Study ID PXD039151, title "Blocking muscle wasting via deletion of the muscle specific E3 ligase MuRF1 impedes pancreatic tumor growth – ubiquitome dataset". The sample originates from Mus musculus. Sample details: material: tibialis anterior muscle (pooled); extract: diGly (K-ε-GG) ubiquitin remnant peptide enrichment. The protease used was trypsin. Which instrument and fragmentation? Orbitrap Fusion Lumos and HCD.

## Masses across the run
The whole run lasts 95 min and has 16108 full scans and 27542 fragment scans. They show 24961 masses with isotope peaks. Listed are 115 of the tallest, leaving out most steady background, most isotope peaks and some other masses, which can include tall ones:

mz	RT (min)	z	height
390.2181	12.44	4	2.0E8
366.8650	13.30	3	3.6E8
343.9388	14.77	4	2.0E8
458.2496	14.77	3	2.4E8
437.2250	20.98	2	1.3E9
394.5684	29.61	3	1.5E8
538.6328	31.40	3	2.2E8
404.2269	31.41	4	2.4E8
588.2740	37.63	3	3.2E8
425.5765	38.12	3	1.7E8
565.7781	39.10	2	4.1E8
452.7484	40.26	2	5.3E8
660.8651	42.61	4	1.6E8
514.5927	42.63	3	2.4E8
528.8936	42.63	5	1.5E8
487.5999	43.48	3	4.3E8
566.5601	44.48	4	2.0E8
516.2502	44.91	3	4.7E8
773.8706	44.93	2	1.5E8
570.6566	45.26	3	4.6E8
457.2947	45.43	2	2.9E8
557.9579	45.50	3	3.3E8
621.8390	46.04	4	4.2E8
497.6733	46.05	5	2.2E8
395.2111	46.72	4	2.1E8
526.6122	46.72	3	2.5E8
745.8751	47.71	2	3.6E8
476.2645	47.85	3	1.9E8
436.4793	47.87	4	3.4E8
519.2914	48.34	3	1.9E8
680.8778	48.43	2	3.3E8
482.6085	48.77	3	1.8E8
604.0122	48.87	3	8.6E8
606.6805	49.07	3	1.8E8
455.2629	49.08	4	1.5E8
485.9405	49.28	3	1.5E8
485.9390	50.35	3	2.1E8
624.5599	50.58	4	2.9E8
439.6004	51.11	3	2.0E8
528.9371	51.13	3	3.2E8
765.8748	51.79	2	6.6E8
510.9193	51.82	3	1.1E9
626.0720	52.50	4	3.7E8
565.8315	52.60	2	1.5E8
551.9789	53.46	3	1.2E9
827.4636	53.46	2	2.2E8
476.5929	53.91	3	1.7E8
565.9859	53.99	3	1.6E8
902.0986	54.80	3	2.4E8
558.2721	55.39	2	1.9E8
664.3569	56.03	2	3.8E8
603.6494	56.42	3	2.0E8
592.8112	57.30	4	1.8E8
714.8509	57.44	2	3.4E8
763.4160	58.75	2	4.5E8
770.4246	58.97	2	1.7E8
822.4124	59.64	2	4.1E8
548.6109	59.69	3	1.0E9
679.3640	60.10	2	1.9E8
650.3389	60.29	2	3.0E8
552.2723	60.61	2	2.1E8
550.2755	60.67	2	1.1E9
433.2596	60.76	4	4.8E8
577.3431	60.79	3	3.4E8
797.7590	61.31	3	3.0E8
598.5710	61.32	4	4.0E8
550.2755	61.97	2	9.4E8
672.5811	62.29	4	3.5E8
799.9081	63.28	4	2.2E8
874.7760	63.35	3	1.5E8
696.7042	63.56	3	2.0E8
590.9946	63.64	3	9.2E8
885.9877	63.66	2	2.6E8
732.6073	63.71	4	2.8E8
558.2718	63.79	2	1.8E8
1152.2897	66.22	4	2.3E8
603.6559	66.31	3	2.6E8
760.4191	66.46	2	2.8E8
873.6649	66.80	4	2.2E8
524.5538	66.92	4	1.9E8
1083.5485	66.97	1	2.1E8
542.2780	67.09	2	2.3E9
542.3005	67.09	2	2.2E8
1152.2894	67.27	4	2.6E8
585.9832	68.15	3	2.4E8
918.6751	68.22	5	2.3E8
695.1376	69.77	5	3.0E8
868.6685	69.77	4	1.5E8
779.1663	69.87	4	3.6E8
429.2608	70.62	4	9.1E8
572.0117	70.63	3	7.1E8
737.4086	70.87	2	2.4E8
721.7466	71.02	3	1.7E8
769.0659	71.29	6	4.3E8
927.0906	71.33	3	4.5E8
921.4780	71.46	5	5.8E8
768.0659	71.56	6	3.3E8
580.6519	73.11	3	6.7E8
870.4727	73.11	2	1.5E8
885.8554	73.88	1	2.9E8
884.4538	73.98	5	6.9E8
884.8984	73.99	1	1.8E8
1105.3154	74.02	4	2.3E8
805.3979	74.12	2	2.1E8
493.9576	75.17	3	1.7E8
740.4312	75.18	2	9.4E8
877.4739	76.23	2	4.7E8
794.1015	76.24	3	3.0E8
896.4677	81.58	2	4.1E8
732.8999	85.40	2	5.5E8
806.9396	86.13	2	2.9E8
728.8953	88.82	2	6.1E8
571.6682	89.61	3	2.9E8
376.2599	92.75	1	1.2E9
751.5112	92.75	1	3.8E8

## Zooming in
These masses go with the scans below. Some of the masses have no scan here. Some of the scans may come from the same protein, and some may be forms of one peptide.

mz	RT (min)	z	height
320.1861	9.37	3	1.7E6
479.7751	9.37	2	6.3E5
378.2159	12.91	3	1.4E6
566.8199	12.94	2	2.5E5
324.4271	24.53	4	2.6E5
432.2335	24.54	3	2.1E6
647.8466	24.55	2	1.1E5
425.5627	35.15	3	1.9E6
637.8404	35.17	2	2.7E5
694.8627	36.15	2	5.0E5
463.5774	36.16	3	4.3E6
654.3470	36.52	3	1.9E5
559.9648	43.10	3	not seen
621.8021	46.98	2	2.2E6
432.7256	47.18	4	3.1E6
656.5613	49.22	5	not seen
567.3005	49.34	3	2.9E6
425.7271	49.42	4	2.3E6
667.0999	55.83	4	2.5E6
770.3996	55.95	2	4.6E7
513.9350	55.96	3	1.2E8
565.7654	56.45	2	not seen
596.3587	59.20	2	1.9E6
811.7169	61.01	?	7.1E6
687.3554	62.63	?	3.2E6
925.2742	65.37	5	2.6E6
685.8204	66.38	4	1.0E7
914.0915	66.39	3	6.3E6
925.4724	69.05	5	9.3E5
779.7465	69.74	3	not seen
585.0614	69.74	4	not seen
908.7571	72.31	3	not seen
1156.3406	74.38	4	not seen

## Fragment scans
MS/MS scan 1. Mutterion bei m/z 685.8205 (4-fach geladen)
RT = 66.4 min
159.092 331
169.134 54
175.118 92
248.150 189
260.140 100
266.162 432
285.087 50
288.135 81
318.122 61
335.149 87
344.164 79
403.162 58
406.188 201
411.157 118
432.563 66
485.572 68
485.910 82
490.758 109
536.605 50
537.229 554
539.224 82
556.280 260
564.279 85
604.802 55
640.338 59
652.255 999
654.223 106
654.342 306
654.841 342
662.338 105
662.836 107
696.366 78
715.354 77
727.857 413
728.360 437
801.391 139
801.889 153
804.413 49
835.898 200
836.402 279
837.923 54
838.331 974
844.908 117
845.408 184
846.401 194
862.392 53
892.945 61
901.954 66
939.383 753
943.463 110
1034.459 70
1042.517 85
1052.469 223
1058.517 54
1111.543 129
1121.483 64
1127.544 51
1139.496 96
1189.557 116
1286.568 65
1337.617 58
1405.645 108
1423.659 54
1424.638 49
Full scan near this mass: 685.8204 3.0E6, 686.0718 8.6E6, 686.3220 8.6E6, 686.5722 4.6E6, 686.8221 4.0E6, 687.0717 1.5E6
Proposed peptides:
#1 HKPFVSHFMPVM(ox)FSLTWDMAC(cam)R (confidence 95%)
Matched peaks:
mz,ion
175.12,y1+
335.15,y2+
406.19,y3+
537.23,y4+
652.26,y5+
838.33,y6+
939.38,y7+
1052.47,y8+
1139.50,y9+
1286.57,y10+
266.16,b2+
490.76,b8++
1111.54,b9+
556.28,b9++
604.80,b10++
654.34,b11++
727.86,b12++
485.57,b12+++
801.39,b13++
844.91,b14++
318.12,y2-NH3+
411.16,y6-NH3++
1034.46,y8-H2O+
1121.48,y9-H2O+
248.15,b2-H2O+
835.90,b14-H2O++
836.40,b14-NH3++
892.95,b15-NH3++
943.46,b16-NH3++
260.14,int. TW-CO
288.14,int. TW
344.16,int. PVM(ox)
403.16,int. TWD
715.35,int. PFVSHF
159.09,immonium W
485.91,b12+++ iso1
654.84,b11++ iso1
728.36,b12++ iso1
801.89,b13++ iso1
845.41,b14++ iso1

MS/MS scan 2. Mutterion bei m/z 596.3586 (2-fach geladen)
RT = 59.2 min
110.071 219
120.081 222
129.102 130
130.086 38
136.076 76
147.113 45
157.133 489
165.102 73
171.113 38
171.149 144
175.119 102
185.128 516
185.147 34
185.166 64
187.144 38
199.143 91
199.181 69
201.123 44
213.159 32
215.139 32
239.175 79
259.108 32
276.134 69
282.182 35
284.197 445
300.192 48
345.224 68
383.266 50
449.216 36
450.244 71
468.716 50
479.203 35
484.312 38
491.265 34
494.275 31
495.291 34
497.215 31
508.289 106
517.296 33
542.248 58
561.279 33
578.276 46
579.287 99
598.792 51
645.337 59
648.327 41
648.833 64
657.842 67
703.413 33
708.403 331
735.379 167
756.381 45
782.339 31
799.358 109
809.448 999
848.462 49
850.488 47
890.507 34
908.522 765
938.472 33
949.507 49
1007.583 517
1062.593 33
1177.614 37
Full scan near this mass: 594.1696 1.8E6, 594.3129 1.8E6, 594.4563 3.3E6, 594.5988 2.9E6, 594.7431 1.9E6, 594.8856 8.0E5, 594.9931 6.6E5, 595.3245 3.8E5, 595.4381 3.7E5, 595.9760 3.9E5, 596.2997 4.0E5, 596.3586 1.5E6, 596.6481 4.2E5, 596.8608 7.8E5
Proposed peptides:
#1 AIVVTLSYGLR (confidence 99%)
Matched peaks:
mz,ion
175.12,y1+
345.22,y3+
508.29,y4+
708.40,y6+
809.45,y7+
908.52,y8+
1007.58,y9+
185.13,b2+
284.20,b3+
383.27,b4+
484.31,b5+
491.27,y4-NH3+
890.51,y8-H2O+
495.29,y9-H2O++
157.13,a2+
171.11,int. GL
171.15,int. VV-CO
185.17,int. IV-CO
187.14,int. TL-CO
199.14,int. VV
201.12,int. VT
213.16,int. IV
215.14,int. TL
282.18,int. VVT-H2O
300.19,int. VVT
136.08,immonium Y

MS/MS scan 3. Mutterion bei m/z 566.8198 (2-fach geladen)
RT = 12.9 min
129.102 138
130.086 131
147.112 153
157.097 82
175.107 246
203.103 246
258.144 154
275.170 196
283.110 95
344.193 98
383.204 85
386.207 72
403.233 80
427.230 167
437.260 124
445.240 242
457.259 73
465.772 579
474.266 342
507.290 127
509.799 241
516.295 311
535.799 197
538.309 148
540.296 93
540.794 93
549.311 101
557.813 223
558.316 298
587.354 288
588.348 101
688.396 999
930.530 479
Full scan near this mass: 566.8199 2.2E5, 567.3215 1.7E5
Proposed peptides:
#1 TTK(gg)TLAQQK (confidence 99%)
Matched peaks:
mz,ion
147.11,y1+
275.17,y2+
403.23,y3+
474.27,y4+
587.35,y5+
688.40,y6+
930.53,y7+
465.77,y7++
516.30,y8++
203.10,b2+
445.24,b3+
129.10,y1-H2O+
130.09,y1-NH3+
258.14,y2-NH3+
386.21,y3-NH3+
457.26,y7-NH3++
507.29,y8-H2O++
427.23,b3-H2O+
175.11,a2+
557.81,precursor-H2O++
344.19,int. TK(gg)
558.32,precursor-H2O++ iso1

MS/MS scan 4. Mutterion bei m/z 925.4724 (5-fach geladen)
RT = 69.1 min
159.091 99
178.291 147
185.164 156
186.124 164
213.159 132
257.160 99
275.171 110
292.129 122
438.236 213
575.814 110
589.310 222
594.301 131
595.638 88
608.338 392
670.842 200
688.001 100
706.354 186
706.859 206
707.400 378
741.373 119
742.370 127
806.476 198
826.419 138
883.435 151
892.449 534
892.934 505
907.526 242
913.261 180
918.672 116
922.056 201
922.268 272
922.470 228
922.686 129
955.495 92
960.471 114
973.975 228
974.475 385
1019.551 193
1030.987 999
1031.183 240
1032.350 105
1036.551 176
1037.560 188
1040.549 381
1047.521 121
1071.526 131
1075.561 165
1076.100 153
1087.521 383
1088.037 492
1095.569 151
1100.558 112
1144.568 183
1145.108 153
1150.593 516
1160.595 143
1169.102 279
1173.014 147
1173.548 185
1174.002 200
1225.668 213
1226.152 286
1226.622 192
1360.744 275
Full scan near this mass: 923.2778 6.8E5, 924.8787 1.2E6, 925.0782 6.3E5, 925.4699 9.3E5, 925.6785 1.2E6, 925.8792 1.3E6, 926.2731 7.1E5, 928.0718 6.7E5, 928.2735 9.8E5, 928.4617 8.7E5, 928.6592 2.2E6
Proposed peptides:
#1 QEAHFSLVHYAGTVDYNIMGWLEKNK(gg)DPLNETVVGLYQK selected as M+2 (confidence 30%)
#2 QEAHFSLVHYAGTVDYNIMGWLEK(gg)NKDPLNETVVGLYQK selected as M+2 (confidence 25%)
#3 other (confidence 45%)
Matched peaks, assuming the first:
mz,ion
275.17,y2+
438.24,y3+
608.34,y5+
707.40,y6+
806.48,y7+
907.53,y8+
1036.55,y9+
1150.59,y10+
575.81,y10++
1360.74,y12+
257.16,y2-H2O+
1019.55,y9-NH3+
292.13,int. YAG
159.09,immonium W
1037.56,y9+ iso1

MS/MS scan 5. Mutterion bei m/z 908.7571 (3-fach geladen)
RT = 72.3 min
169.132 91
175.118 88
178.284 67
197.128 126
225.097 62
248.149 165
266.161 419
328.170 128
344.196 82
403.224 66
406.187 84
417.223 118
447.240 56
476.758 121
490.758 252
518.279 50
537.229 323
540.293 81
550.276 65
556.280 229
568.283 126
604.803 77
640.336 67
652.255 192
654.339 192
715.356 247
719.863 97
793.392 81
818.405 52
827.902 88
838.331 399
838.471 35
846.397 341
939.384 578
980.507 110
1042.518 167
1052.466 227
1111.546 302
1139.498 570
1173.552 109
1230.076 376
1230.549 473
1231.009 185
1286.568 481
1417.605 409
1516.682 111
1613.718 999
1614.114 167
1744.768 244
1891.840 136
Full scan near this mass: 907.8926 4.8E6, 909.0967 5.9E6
Relative to scan 1, the neutral mass is about 16.00 Da lighter. The peaks in common include scan 1's y3+, y4+, y5+, y6+, y7+, y8+, y9+ and y10+. Shifted by that mass, divided by the ion's charge: that scan's b12++ to 719.86, b13++ to 793.39.
Proposed peptides:
#1 HKPFVSHFMPVMFSLTWDMAC(cam)R (confidence 90%)
Matched peaks:
mz,ion
175.12,y1+
406.19,y3+
537.23,y4+
652.26,y5+
838.33,y6+
939.38,y7+
1052.47,y8+
1139.50,y9+
1286.57,y10+
1417.61,y11+
1516.68,y12+
1613.72,y13+
1744.77,y14+
1891.84,y15+
1230.08,y20++
266.16,b2+
417.22,b7++
980.51,b8+
490.76,b8++
1111.55,b9+
556.28,b9++
604.80,b10++
654.34,b11++
719.86,b12++
793.39,b13++
248.15,b2-H2O+
827.90,b14-H2O++
169.13,int. PV-CO
197.13,int. PV
225.10,int. SH
328.17,int. MPV
344.20,int. PFV
715.36,int. PFVSHF

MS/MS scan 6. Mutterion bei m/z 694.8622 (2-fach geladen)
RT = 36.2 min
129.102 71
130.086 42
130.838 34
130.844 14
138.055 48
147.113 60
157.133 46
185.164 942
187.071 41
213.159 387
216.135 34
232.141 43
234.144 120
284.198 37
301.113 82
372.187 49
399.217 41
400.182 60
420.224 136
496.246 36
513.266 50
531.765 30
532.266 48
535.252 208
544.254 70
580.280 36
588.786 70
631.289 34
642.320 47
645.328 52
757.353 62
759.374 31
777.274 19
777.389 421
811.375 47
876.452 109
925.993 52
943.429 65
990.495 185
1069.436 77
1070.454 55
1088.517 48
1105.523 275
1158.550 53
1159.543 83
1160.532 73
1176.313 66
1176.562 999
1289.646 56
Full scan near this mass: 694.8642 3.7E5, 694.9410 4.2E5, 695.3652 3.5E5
Proposed peptides:
#1 VIADNVK(gg)DWSK (confidence 99%)
Matched peaks:
mz,ion
147.11,y1+
234.14,y2+
420.22,y3+
535.25,y4+
777.39,y5+
876.45,y6+
990.50,y7+
1105.52,y8+
1176.56,y9+
588.79,y9++
1289.65,y10+
645.33,y10++
213.16,b2+
284.20,b3+
513.27,b5+
129.10,y1-H2O+
130.09,y1-NH3+
216.14,y2-H2O+
759.37,y5-H2O+
544.25,y8-H2O++
1158.55,y9-H2O+
1159.54,y9-NH3+
185.16,a2+
187.07,int. AD
301.11,int. ADN
400.18,int. ADNV

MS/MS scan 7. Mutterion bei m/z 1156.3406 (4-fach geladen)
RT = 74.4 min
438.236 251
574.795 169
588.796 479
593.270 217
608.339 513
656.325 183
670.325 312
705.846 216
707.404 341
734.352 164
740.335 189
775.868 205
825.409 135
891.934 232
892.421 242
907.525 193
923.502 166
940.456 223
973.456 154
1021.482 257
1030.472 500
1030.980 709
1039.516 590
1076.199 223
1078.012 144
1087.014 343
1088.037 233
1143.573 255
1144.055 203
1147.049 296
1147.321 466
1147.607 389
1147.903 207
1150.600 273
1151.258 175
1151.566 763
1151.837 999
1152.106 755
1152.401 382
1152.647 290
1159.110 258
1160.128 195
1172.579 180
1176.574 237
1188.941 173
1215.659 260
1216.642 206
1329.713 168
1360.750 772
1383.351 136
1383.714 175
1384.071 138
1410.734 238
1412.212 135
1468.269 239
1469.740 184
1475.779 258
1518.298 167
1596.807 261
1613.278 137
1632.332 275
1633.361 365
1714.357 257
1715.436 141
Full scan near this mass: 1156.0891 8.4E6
Proposed peptides:
#1 QEAHFSLVHYAGTVDYNIMGWLEKNK(gg)DPLNETVVGLYQK selected as M+1 (confidence 35%)
#2 QEAHFSLVHYAGTVDYNIMGWLEK(gg)NKDPLNETVVGLYQK selected as M+1 (confidence 20%)
#3 other (confidence 45%)
Matched peaks, assuming the first:
mz,ion
438.24,y3+
608.34,y5+
707.40,y6+
907.53,y8+
1150.60,y10+
1360.75,y12+
1475.78,y13+
1632.33,y27-H2O++
1151.57,precursor-H2O++++
1151.84,precursor-NH3++++

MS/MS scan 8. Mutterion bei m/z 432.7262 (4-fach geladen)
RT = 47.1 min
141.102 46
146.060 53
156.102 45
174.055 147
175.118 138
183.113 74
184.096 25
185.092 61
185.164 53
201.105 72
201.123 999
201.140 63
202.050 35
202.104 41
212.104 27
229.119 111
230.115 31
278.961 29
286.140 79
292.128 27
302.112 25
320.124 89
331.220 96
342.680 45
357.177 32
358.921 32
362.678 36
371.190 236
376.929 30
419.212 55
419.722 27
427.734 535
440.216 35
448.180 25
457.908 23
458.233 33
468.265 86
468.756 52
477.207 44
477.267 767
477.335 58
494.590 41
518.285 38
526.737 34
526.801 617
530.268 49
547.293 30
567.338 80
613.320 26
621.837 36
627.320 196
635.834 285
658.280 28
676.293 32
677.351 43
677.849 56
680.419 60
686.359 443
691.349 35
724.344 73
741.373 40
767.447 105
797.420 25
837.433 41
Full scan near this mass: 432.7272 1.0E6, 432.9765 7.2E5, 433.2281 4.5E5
Proposed peptides:
#1 DLGATW(diox)VVLGHSERR (confidence 90%)
Matched peaks:
mz,ion
175.12,y1+
331.22,y2+
547.29,y4+
342.68,y5++
741.37,y6+
371.19,y6++
427.73,y7++
477.27,y8++
526.80,y9++
635.83,y10++
686.36,y11++
457.91,y11+++
229.12,b2+
286.14,b3+
357.18,b4+
676.29,b6+
530.27,y4-NH3+
724.34,y6-NH3+
362.68,y6-NH3++
837.43,y7-NH3+
468.27,y8-H2O++
468.76,y8-NH3++
518.29,y9-NH3++
627.32,y10-NH3++
677.35,y11-H2O++
677.85,y11-NH3++
440.22,b5-H2O+
658.28,b6-H2O+
201.12,a2+
212.10,int. GAT-H2O
230.12,int. GAT
292.13,int. TW(diox)-CO
302.11,int. TW(diox)-H2O
320.12,int. TW(diox)
448.18,int. GATW(diox)

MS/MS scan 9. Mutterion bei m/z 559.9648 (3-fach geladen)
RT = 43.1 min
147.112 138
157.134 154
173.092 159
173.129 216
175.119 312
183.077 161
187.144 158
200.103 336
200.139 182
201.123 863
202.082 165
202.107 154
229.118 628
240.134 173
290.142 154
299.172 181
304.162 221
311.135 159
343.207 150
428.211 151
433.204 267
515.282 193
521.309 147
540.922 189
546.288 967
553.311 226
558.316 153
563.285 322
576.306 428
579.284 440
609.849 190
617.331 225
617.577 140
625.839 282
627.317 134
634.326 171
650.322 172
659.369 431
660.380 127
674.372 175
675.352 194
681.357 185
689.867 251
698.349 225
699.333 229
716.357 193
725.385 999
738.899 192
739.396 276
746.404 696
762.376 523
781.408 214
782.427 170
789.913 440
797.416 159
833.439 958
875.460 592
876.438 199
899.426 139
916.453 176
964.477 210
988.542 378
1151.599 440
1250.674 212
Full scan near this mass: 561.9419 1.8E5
Proposed peptides:
#1 VEAQVYILSKEEGGR (confidence 99%)
Matched peaks:
mz,ion
175.12,y1+
675.35,y6+
762.38,y7+
875.46,y8+
988.54,y9+
1151.60,y10+
576.31,y10++
1250.67,y11+
625.84,y11++
689.87,y12++
725.39,y13++
789.91,y14++
229.12,b2+
428.21,b4+
617.33,y11-NH3++
681.36,y12-NH3++
781.41,y14-NH3++
201.12,a2+
299.17,int. AQV

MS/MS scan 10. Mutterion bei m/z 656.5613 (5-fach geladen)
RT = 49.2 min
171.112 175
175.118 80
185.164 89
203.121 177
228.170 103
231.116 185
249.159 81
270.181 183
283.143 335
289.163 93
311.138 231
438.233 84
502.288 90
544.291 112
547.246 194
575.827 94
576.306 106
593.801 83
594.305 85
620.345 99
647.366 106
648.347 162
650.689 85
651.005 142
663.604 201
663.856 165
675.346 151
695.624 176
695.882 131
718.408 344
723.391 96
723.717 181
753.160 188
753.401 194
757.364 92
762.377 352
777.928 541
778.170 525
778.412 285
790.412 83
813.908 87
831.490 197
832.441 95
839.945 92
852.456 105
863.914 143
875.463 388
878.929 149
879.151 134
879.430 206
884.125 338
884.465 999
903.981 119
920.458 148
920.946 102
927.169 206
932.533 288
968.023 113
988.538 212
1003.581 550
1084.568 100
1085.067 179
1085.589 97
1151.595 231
Proposed peptides:
#1 GLVMVKPGSIQPHQKVEAQ(deam)VYILSKEEGGR (confidence 45%)
#2 GLVMVKPGSIQPHQKVEAQVYILSKEEGGR selected as M+1 (confidence 40%)
#3 other (confidence 15%)
Matched peaks, assuming the first:
mz,ion
175.12,y1+
289.16,y3+
547.25,y5+
675.35,y6+
762.38,y7+
875.46,y8+
438.23,y8++
988.54,y9+
1151.60,y10+
576.31,y10++
790.41,y14++
839.95,y15++
903.98,y16++
968.02,y17++
1085.07,y19++
723.72,y19+++
884.47,y24+++
927.17,y25+++
171.11,b2+
270.18,b3+
852.46,b9-NH3+

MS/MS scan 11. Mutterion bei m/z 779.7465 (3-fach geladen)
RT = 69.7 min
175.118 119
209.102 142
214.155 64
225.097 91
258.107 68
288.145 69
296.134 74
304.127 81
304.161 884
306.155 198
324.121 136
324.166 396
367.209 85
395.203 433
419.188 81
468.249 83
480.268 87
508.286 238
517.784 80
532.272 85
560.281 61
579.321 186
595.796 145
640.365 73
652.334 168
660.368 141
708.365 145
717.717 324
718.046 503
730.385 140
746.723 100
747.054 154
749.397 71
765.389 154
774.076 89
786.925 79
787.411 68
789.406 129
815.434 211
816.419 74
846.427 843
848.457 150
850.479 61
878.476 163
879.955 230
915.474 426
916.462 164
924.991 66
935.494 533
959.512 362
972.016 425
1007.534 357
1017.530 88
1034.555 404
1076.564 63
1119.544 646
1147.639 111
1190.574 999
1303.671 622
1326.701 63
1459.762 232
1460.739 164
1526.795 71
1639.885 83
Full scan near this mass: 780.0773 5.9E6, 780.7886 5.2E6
Proposed peptides:
#1 VSHALAEGLGVIAC(cam)IGEKLDER (confidence 99%)
Matched peaks:
mz,ion
175.12,y1+
304.16,y2+
419.19,y3+
532.27,y4+
660.37,y5+
789.41,y6+
846.43,y7+
959.51,y8+
480.27,y8++
1119.54,y9+
560.28,y9++
1190.57,y10+
595.80,y10++
1303.67,y11+
652.33,y11++
1459.76,y13+
730.39,y13++
786.93,y14++
815.43,y15++
879.96,y16++
915.47,y17++
972.02,y18++
1007.53,y19++
717.72,y20+++
746.72,y21+++
324.17,b3+
395.20,b4+
508.29,b5+
579.32,b6+
708.37,b7+
765.39,b8+
878.48,b9+
935.49,b10+
468.25,b10++
1034.56,b11+
517.78,b11++
1147.64,b12+
1017.53,b20++
306.16,b3-H2O+
367.21,a4+
850.48,a9+
774.08,precursor-NH3+++
209.10,int. HA
225.10,int. SH
258.11,int. AEG
296.13,int. SHA
718.05,y20+++ iso1
747.05,y21+++ iso1

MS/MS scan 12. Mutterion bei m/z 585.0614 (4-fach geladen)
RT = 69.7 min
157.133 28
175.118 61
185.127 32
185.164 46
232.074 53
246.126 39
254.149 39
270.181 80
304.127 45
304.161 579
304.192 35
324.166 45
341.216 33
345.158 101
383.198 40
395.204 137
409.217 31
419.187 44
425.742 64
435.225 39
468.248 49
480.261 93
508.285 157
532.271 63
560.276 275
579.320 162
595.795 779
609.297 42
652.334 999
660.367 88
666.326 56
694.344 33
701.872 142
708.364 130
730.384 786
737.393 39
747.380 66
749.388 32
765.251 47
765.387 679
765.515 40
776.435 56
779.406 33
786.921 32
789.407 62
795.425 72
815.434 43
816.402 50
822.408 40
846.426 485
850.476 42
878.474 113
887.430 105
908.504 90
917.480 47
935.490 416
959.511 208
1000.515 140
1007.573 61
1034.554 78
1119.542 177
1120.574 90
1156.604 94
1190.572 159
The same neutral mass as scan 11, in a different charge state and at about the same time. The peaks in common include scan 11's y9+, y9++, y10+, y10++, y11++, y13++, y14++ and y15++.
Proposed peptides:
#1 VSHALAEGLGVIAC(cam)IGEKLDER (confidence 99%)
Matched peaks:
mz,ion
175.12,y1+
304.16,y2+
419.19,y3+
532.27,y4+
660.37,y5+
789.41,y6+
846.43,y7+
959.51,y8+
480.26,y8++
1119.54,y9+
560.28,y9++
1190.57,y10+
595.80,y10++
652.33,y11++
435.23,y11+++
701.87,y12++
730.38,y13++
786.92,y14++
815.43,y15++
324.17,b3+
395.20,b4+
508.29,b5+
579.32,b6+
708.36,b7+
765.39,b8+
383.20,b8++
878.47,b9+
935.49,b10+
468.25,b10++
1034.55,b11+
747.38,b8-H2O+
917.48,b10-H2O+
737.39,b15-H2O++
850.48,a9+
157.13,int. AL-CO
185.13,int. AL
232.07,int. AC(cam)
270.18,int. LGV
341.22,int. GVIA
345.16,int. IAC(cam)
409.22,int. SHAL

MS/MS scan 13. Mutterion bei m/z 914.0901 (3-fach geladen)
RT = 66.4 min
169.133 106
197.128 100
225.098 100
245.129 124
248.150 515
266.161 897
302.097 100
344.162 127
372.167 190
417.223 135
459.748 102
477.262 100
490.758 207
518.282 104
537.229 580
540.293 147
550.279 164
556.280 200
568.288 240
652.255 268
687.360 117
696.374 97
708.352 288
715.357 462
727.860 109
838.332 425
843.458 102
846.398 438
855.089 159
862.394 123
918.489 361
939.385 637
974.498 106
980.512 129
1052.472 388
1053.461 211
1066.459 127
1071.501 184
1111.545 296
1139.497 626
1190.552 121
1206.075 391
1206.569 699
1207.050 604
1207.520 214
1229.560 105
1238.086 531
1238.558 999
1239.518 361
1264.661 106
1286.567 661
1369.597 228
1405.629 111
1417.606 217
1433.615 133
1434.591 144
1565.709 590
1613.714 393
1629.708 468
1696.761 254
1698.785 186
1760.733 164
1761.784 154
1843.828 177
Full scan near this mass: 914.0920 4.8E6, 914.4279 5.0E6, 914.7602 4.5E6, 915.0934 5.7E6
Same neutral mass as scan 1, in a different charge state and at about the same time. Recurring here: scan 1's b12++, y4+, y5+, y6+, y7+, y8+, y9+ and y10+.
Proposed peptides:
#1 HKPFVSHFMPVM(ox)FSLTWDMAC(cam)R (confidence 95%)
Matched peaks:
mz,ion
537.23,y4+
652.26,y5+
838.33,y6+
939.39,y7+
1052.47,y8+
1139.50,y9+
1286.57,y10+
1433.62,y11+
1629.71,y13+
1760.73,y14+
1066.46,y17++
266.16,b2+
696.37,b6+
417.22,b7++
980.51,b8+
490.76,b8++
1111.55,b9+
556.28,b9++
727.86,b12++
1369.60,y11-CH4SO+
1696.76,y14-CH4SO+
1843.83,y15-CH4SO+
1229.56,y20-NH3++
248.15,b2-H2O+
169.13,int. PV-CO
197.13,int. PV
225.10,int. SH
245.13,int. PF
344.16,int. PVM(ox)
372.17,int. SHF
568.29,int. PFVSH
715.36,int. PFVSHF

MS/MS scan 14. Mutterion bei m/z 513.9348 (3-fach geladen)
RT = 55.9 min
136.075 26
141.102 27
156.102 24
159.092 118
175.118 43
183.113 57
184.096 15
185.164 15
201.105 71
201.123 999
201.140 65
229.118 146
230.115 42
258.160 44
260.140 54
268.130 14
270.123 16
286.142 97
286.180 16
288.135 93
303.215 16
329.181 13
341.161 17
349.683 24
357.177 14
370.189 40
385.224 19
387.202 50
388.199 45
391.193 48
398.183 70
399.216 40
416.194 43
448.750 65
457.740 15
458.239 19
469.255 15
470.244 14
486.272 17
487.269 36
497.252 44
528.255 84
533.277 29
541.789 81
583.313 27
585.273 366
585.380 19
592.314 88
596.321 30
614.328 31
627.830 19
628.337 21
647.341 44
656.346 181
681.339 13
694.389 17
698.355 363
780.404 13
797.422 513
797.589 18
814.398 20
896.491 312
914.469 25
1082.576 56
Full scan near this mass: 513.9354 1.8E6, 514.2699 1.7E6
Compared with scan 8, this peptide measures about 188.09 Da lighter. Recurring here: that scan's b2+, b3+, b4+ and y1+. Moved by the same mass, divided by the ion's charge: that scan's y10++ to 541.79 (y9++ here), y11++ to 592.31 (y10++ here).
Proposed peptides:
#1 DLGATWVVLGHSER (confidence 99%)
Matched peaks:
mz,ion
175.12,y1+
391.19,y3+
528.26,y4+
585.27,y5+
698.36,y6+
349.68,y6++
797.42,y7+
399.22,y7++
896.49,y8+
448.75,y8++
1082.58,y9+
541.79,y9++
592.31,y10++
627.83,y11++
656.35,y12++
229.12,b2+
286.14,b3+
357.18,b4+
681.34,y6-NH3+
780.40,y7-NH3+
533.28,y9-NH3++
583.31,y10-H2O++
647.34,y12-H2O++
268.13,b3-H2O+
201.12,a2+
329.18,a4+
230.12,int. GAT
260.14,int. TW-CO
270.12,int. TW-H2O
288.14,int. TW
385.22,int. WVV
387.20,int. TWV
416.19,int. GATW
458.24,int. ATWV
486.27,int. TWVV
159.09,immonium W
628.34,y11++ iso1

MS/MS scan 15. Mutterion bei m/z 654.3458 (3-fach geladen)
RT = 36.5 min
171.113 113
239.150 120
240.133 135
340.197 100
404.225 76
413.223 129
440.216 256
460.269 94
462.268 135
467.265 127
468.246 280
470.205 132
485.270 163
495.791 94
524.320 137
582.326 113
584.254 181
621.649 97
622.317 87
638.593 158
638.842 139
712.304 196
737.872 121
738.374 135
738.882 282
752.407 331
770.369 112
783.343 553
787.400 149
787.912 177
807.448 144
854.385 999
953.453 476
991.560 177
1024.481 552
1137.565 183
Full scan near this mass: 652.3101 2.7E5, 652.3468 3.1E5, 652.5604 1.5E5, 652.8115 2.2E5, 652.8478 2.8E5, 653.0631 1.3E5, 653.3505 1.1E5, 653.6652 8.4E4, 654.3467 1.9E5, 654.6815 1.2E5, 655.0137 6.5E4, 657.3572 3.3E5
Proposed peptides:
#1 QKLDPK(gg)IAVAAQNC(cam)YK (confidence 99%)
Matched peaks:
mz,ion
470.21,y3+
584.25,y4+
712.30,y5+
783.34,y6+
854.39,y7+
953.45,y8+
1024.48,y9+
1137.57,y10+
738.88,y12++
485.27,b4+
582.33,b5+
787.40,y13-H2O++
239.15,b2-H2O+
240.13,b2-NH3+
467.27,b4-H2O+
468.25,b4-NH3+
807.45,b6-NH3+
404.23,b6-NH3++
460.27,b7-H2O++
991.56,b8-NH3+
495.79,b8-H2O++
171.11,int. AV
340.20,int. PK(gg)
524.32,int. PK(gg)IA

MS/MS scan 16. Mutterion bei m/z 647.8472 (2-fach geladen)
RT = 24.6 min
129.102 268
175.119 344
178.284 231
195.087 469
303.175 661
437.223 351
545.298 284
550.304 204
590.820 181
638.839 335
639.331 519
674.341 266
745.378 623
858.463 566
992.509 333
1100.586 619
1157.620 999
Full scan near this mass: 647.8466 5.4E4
Proposed peptides:
#1 HGK(gg)LAELEQR (confidence 99%)
Matched peaks:
mz,ion
175.12,y1+
303.18,y2+
545.30,y4+
674.34,y5+
745.38,y6+
858.46,y7+
1100.59,y8+
1157.62,y9+
195.09,b2+
437.22,b3+
550.30,b4+
992.51,b8+
638.84,precursor-H2O++
639.33,precursor-NH3++

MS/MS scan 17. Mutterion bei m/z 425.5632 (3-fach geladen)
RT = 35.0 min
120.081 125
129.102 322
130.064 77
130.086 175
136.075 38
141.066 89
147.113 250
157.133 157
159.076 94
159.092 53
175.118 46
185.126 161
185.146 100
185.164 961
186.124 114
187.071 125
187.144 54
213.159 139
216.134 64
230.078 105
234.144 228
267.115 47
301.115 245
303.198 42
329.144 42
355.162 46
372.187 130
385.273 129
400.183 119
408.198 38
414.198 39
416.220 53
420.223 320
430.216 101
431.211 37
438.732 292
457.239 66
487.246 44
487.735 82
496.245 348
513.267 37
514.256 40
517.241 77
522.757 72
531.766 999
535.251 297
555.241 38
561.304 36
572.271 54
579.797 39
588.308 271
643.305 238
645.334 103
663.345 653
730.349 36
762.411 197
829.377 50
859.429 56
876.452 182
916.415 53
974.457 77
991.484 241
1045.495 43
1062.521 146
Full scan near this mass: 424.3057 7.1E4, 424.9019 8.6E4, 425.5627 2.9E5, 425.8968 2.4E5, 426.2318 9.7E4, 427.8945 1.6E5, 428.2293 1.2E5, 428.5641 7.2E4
Relative to scan 6, this peptide measures about 114.04 Da lighter. Recurring here: scan 6's b2+, b5+, y1+, y2+, y3+ and y4+. Shifted by that mass: scan 6's y5+ to 663.35, y6+ to 762.41, y7+ to 876.45, y8+ to 991.48, y9+ to 1062.52.
Proposed peptides:
#1 VIADNVKDWSK (confidence 99%)
Matched peaks:
mz,ion
147.11,y1+
234.14,y2+
420.22,y3+
535.25,y4+
663.35,y5+
762.41,y6+
876.45,y7+
438.73,y7++
991.48,y8+
496.25,y8++
1062.52,y9+
531.77,y9++
588.31,y10++
213.16,b2+
513.27,b5+
129.10,y1-H2O+
130.09,y1-NH3+
216.13,y2-H2O+
517.24,y4-H2O+
645.33,y5-H2O+
859.43,y7-NH3+
430.22,y7-NH3++
974.46,y8-NH3+
487.74,y8-NH3++
1045.50,y9-NH3+
522.76,y9-H2O++
579.80,y10-NH3++
185.16,a2+
159.08,int. AD-CO
187.07,int. AD
230.08,int. DN
301.12,int. ADN
329.14,int. DNV
400.18,int. ADNV
414.20,int. IADN
457.24,int. DNVK
159.09,immonium W

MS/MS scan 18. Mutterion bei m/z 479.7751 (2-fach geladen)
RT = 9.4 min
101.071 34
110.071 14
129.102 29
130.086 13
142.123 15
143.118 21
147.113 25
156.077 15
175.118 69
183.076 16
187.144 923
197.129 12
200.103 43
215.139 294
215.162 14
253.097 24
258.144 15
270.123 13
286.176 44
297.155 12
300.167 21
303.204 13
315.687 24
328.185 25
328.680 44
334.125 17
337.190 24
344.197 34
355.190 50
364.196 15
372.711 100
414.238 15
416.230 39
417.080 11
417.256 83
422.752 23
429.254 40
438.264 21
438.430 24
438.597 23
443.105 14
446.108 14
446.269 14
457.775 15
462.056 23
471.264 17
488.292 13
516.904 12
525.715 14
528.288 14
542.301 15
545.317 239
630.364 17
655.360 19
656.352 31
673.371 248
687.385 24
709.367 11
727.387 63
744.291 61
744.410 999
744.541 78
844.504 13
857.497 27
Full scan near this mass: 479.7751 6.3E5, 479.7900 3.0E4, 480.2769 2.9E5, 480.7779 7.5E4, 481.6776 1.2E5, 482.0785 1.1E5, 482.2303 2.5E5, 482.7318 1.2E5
Proposed peptides:
#1 TLAQQK(gg)R (confidence 99%)
Matched peaks:
mz,ion
175.12,y1+
417.26,y2+
545.32,y3+
673.37,y4+
337.19,y4++
744.41,y5+
372.71,y5++
857.50,y6+
429.25,y6++
215.14,b2+
286.18,b3+
414.24,b4+
542.30,b5+
528.29,y3-NH3+
655.36,y4-H2O+
656.35,y4-NH3+
328.68,y4-NH3++
727.39,y5-NH3+
364.20,y5-NH3++
197.13,b2-H2O+
187.14,a2+
471.26,precursor-NH3++
200.10,int. AQ
101.07,immonium Q

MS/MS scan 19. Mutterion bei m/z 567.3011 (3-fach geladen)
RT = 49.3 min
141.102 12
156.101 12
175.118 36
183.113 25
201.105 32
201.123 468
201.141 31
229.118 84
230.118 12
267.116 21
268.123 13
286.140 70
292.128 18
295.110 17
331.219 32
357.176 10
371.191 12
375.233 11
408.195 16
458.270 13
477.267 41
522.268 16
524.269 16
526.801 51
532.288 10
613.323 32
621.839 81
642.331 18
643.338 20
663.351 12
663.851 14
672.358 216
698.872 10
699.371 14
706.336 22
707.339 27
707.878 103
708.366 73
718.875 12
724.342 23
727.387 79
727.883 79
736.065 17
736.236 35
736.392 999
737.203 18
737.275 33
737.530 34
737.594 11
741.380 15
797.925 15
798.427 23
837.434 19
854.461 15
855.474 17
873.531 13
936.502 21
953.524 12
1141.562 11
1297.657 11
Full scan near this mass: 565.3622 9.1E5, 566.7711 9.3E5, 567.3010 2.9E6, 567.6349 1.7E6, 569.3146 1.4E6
Compared with scan 8, the neutral mass is about 27.99 Da lighter. Recurring here: scan 8's b3+, b4+, y1+, y2+, y6+, y6++, y8++ and y9++. Moved by the same mass, divided by the ion's charge: that scan's y10++ to 621.84, y11++ to 672.36.
Proposed peptides:
#1 DLGATW(kyn)VVLGHSERR (confidence 90%)
Matched peaks:
mz,ion
175.12,y1+
331.22,y2+
741.38,y6+
371.19,y6++
854.46,y7+
953.52,y8+
477.27,y8++
526.80,y9++
621.84,y10++
672.36,y11++
707.88,y12++
736.39,y13++
229.12,b2+
286.14,b3+
357.18,b4+
724.34,y6-NH3+
837.43,y7-NH3+
936.50,y8-NH3+
613.32,y10-NH3++
663.35,y11-H2O++
663.85,y11-NH3++
698.87,y12-H2O++
699.37,y12-NH3++
727.39,y13-H2O++
727.88,y13-NH3++
201.12,a2+
292.13,int. TW(kyn)

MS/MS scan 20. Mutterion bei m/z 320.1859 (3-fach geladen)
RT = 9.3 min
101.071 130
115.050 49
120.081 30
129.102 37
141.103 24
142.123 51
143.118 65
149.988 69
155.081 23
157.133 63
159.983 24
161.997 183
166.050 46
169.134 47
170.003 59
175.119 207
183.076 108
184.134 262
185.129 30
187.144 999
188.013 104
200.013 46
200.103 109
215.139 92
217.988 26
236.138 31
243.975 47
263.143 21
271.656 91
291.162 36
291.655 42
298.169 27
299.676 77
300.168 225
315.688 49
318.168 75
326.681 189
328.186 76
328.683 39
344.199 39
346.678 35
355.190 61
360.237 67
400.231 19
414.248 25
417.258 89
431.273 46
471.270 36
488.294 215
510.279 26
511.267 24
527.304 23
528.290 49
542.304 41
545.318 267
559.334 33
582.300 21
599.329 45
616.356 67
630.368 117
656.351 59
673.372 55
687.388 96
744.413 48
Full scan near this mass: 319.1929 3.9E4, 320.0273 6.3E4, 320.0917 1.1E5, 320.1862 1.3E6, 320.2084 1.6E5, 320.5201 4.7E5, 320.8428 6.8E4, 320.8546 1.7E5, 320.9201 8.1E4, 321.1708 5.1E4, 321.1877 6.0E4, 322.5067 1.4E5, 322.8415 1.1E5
Same neutral mass as scan 18, at another charge and at about the same time. The peaks in common include that scan's b2+, y1+, y2+, y3+, y4+ and y5+.
Proposed peptides:
#1 TLAQQK(gg)R (confidence 99%)
Matched peaks:
mz,ion
175.12,y1+
417.26,y2+
545.32,y3+
673.37,y4+
744.41,y5+
215.14,b2+
400.23,y2-NH3+
527.30,y3-H2O+
528.29,y3-NH3+
656.35,y4-NH3+
328.68,y4-NH3++
187.14,a2+
101.07,immonium Q

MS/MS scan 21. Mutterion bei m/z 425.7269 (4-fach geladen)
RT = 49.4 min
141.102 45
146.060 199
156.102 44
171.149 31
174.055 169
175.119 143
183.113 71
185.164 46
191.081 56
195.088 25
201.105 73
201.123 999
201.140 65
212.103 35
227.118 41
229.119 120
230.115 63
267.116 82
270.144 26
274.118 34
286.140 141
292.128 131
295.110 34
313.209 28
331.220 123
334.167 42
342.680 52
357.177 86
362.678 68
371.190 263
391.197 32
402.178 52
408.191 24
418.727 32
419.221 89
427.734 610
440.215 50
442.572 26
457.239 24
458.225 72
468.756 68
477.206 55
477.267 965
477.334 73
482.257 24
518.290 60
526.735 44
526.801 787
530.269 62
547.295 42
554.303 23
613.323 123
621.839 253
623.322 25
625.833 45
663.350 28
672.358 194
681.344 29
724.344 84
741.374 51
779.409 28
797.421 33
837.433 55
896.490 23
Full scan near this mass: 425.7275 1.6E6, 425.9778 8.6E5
The same neutral mass as scan 19, at another charge and at about the same time. The peaks in common include that scan's y1+, y2+, y6+, y6++, y8++, y9++, y10++ and y11++.
Proposed peptides:
#1 DLGATW(kyn)VVLGHSERR (confidence 90%)
Matched peaks:
mz,ion
175.12,y1+
331.22,y2+
547.30,y4+
342.68,y5++
741.37,y6+
371.19,y6++
427.73,y7++
477.27,y8++
526.80,y9++
621.84,y10++
672.36,y11++
229.12,b2+
286.14,b3+
357.18,b4+
458.23,b5+
313.21,y2-H2O+
530.27,y4-NH3+
334.17,y5-NH3++
724.34,y6-NH3+
362.68,y6-NH3++
837.43,y7-NH3+
418.73,y7-H2O++
419.22,y7-NH3++
468.76,y8-NH3++
518.29,y9-NH3++
613.32,y10-NH3++
440.22,b5-H2O+
201.12,a2+
195.09,int. GH
212.10,int. GAT-H2O
230.12,int. GAT
274.12,int. TW(kyn)-H2O
292.13,int. TW(kyn)
391.20,int. TW(kyn)V

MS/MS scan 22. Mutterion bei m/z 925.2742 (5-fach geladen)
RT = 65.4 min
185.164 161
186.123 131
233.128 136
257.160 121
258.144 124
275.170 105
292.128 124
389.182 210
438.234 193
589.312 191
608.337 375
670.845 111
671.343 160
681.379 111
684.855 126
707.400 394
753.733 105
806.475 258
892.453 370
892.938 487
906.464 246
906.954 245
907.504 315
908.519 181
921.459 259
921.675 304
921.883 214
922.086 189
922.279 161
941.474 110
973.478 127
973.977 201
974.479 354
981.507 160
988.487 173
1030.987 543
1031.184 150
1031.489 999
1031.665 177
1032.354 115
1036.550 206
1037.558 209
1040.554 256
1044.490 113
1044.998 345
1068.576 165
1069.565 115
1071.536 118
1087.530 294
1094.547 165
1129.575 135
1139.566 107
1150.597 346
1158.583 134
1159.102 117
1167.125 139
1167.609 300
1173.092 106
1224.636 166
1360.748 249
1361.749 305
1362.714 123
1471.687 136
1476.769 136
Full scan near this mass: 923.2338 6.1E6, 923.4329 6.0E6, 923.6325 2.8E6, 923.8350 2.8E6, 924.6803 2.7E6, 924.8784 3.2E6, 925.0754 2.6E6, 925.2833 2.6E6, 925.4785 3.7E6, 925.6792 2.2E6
Proposed peptides:
#1 QEAHFSLVHYAGTVDYNIMGWLEKNK(gg)DPLNETVVGLYQK selected as M+1 (confidence 30%)
#2 QEAHFSLVHYAGTVDYNIMGWLEK(gg)NKDPLNETVVGLYQK selected as M+1 (confidence 20%)
#3 other (confidence 50%)
Matched peaks, assuming the first:
mz,ion
275.17,y2+
438.23,y3+
608.34,y5+
707.40,y6+
806.48,y7+
1036.55,y9+
1150.60,y10+
1360.75,y12+
1094.55,y27+++
257.16,y2-H2O+
258.14,y2-NH3+
1031.49,b9-H2O+
921.46,precursor-H2O^5
292.13,int. YAG
1037.56,y9+ iso1
1361.75,y12+ iso1

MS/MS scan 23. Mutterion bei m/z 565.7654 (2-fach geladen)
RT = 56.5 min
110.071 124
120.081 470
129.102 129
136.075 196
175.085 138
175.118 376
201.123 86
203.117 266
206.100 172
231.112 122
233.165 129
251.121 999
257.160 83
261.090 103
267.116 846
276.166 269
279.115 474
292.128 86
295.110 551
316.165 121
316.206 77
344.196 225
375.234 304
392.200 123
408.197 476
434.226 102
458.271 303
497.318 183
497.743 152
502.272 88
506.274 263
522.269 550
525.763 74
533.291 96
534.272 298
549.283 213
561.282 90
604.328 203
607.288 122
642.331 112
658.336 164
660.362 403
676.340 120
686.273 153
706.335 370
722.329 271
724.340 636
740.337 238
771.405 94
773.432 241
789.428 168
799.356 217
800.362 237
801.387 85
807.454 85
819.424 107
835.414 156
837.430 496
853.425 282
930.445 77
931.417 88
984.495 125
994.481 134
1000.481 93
Proposed peptides: unknown

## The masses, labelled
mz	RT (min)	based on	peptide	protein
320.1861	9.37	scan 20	TLAQQK(gg)R	Vamp5
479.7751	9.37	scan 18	TLAQQK(gg)R	Vamp5
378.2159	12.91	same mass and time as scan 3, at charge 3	TTK(gg)TLAQQK	Vamp5
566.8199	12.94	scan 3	TTK(gg)TLAQQK	Vamp5
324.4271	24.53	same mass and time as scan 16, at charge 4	HGK(gg)LAELEQR	Vamp5
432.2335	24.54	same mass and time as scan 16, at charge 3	HGK(gg)LAELEQR	Vamp5
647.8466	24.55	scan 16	HGK(gg)LAELEQR	Vamp5
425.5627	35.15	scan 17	VIADNVKDWSK	Tpi1
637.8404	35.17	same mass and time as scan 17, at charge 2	VIADNVKDWSK	Tpi1
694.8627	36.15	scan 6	VIADNVK(gg)DWSK	Tpi1
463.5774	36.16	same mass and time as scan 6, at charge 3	VIADNVK(gg)DWSK	Tpi1
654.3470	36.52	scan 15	QKLDPK(gg)IAVAAQNC(cam)YK	Tpi1
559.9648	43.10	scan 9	VEAQVYILSKEEGGR	Tufm
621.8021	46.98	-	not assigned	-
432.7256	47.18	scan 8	DLGATW(diox)VVLGHSERR	Tpi1
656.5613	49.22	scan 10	GLVMVKPGSIQPHQKVEAQ(deam)VYILSKEEGGR (uncertain)	Tufm
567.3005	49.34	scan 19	DLGATW(kyn)VVLGHSERR	Tpi1
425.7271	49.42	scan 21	DLGATW(kyn)VVLGHSERR	Tpi1
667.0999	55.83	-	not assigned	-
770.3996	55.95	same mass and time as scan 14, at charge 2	DLGATWVVLGHSER	Tpi1
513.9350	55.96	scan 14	DLGATWVVLGHSER	Tpi1
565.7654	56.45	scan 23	not assigned	-
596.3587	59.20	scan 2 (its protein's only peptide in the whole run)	AIVVTLSYGLR	Itga7 (rests on one peptide)
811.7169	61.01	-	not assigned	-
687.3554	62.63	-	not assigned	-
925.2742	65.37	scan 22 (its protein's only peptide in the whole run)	QEAHFSLVHYAGTVDYNIMGWLEKNK(gg)DPLNETVVGLYQK selected as M+1 (only a guess)	Myh6, if the peptide is right (rests on one peptide)
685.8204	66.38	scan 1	HKPFVSHFMPVM(ox)FSLTWDMAC(cam)R	Tufm
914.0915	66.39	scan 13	HKPFVSHFMPVM(ox)FSLTWDMAC(cam)R	Tufm
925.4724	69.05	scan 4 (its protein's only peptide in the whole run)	QEAHFSLVHYAGTVDYNIMGWLEKNK(gg)DPLNETVVGLYQK selected as M+2 (only a guess)	Myh6, if the peptide is right (rests on one peptide)
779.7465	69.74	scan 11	VSHALAEGLGVIAC(cam)IGEKLDER	Tpi1
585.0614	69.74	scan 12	VSHALAEGLGVIAC(cam)IGEKLDER	Tpi1
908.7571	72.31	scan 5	HKPFVSHFMPVMFSLTWDMAC(cam)R	Tufm
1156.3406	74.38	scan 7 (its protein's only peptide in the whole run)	QEAHFSLVHYAGTVDYNIMGWLEKNK(gg)DPLNETVVGLYQK selected as M+1 (only a guess)	Myh6, if the peptide is right (rests on one peptide)

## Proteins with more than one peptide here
- Scans 1, 5, 9, 10 and 13: 3 peptides of Elongation factor Tu, mitochondrial (Tufm, Q8BFR5). These scans cover residues 337-388 of its 452 residues.
- Scans 3, 16, 18 and 20: 3 peptides of Vesicle-associated membrane protein 5 (Vamp5, Q9Z2P8). These scans cover residues 31-40 and 54-63 of its 102 residues.
- Scans 6, 8, 11, 12, 14, 15, 17, 19 and 21: 5 peptides of Triosephosphate isomerase (Tpi1, P17751). These scans cover residues 54-69, 86-100, 114-135 and 150-160 of its 249 residues.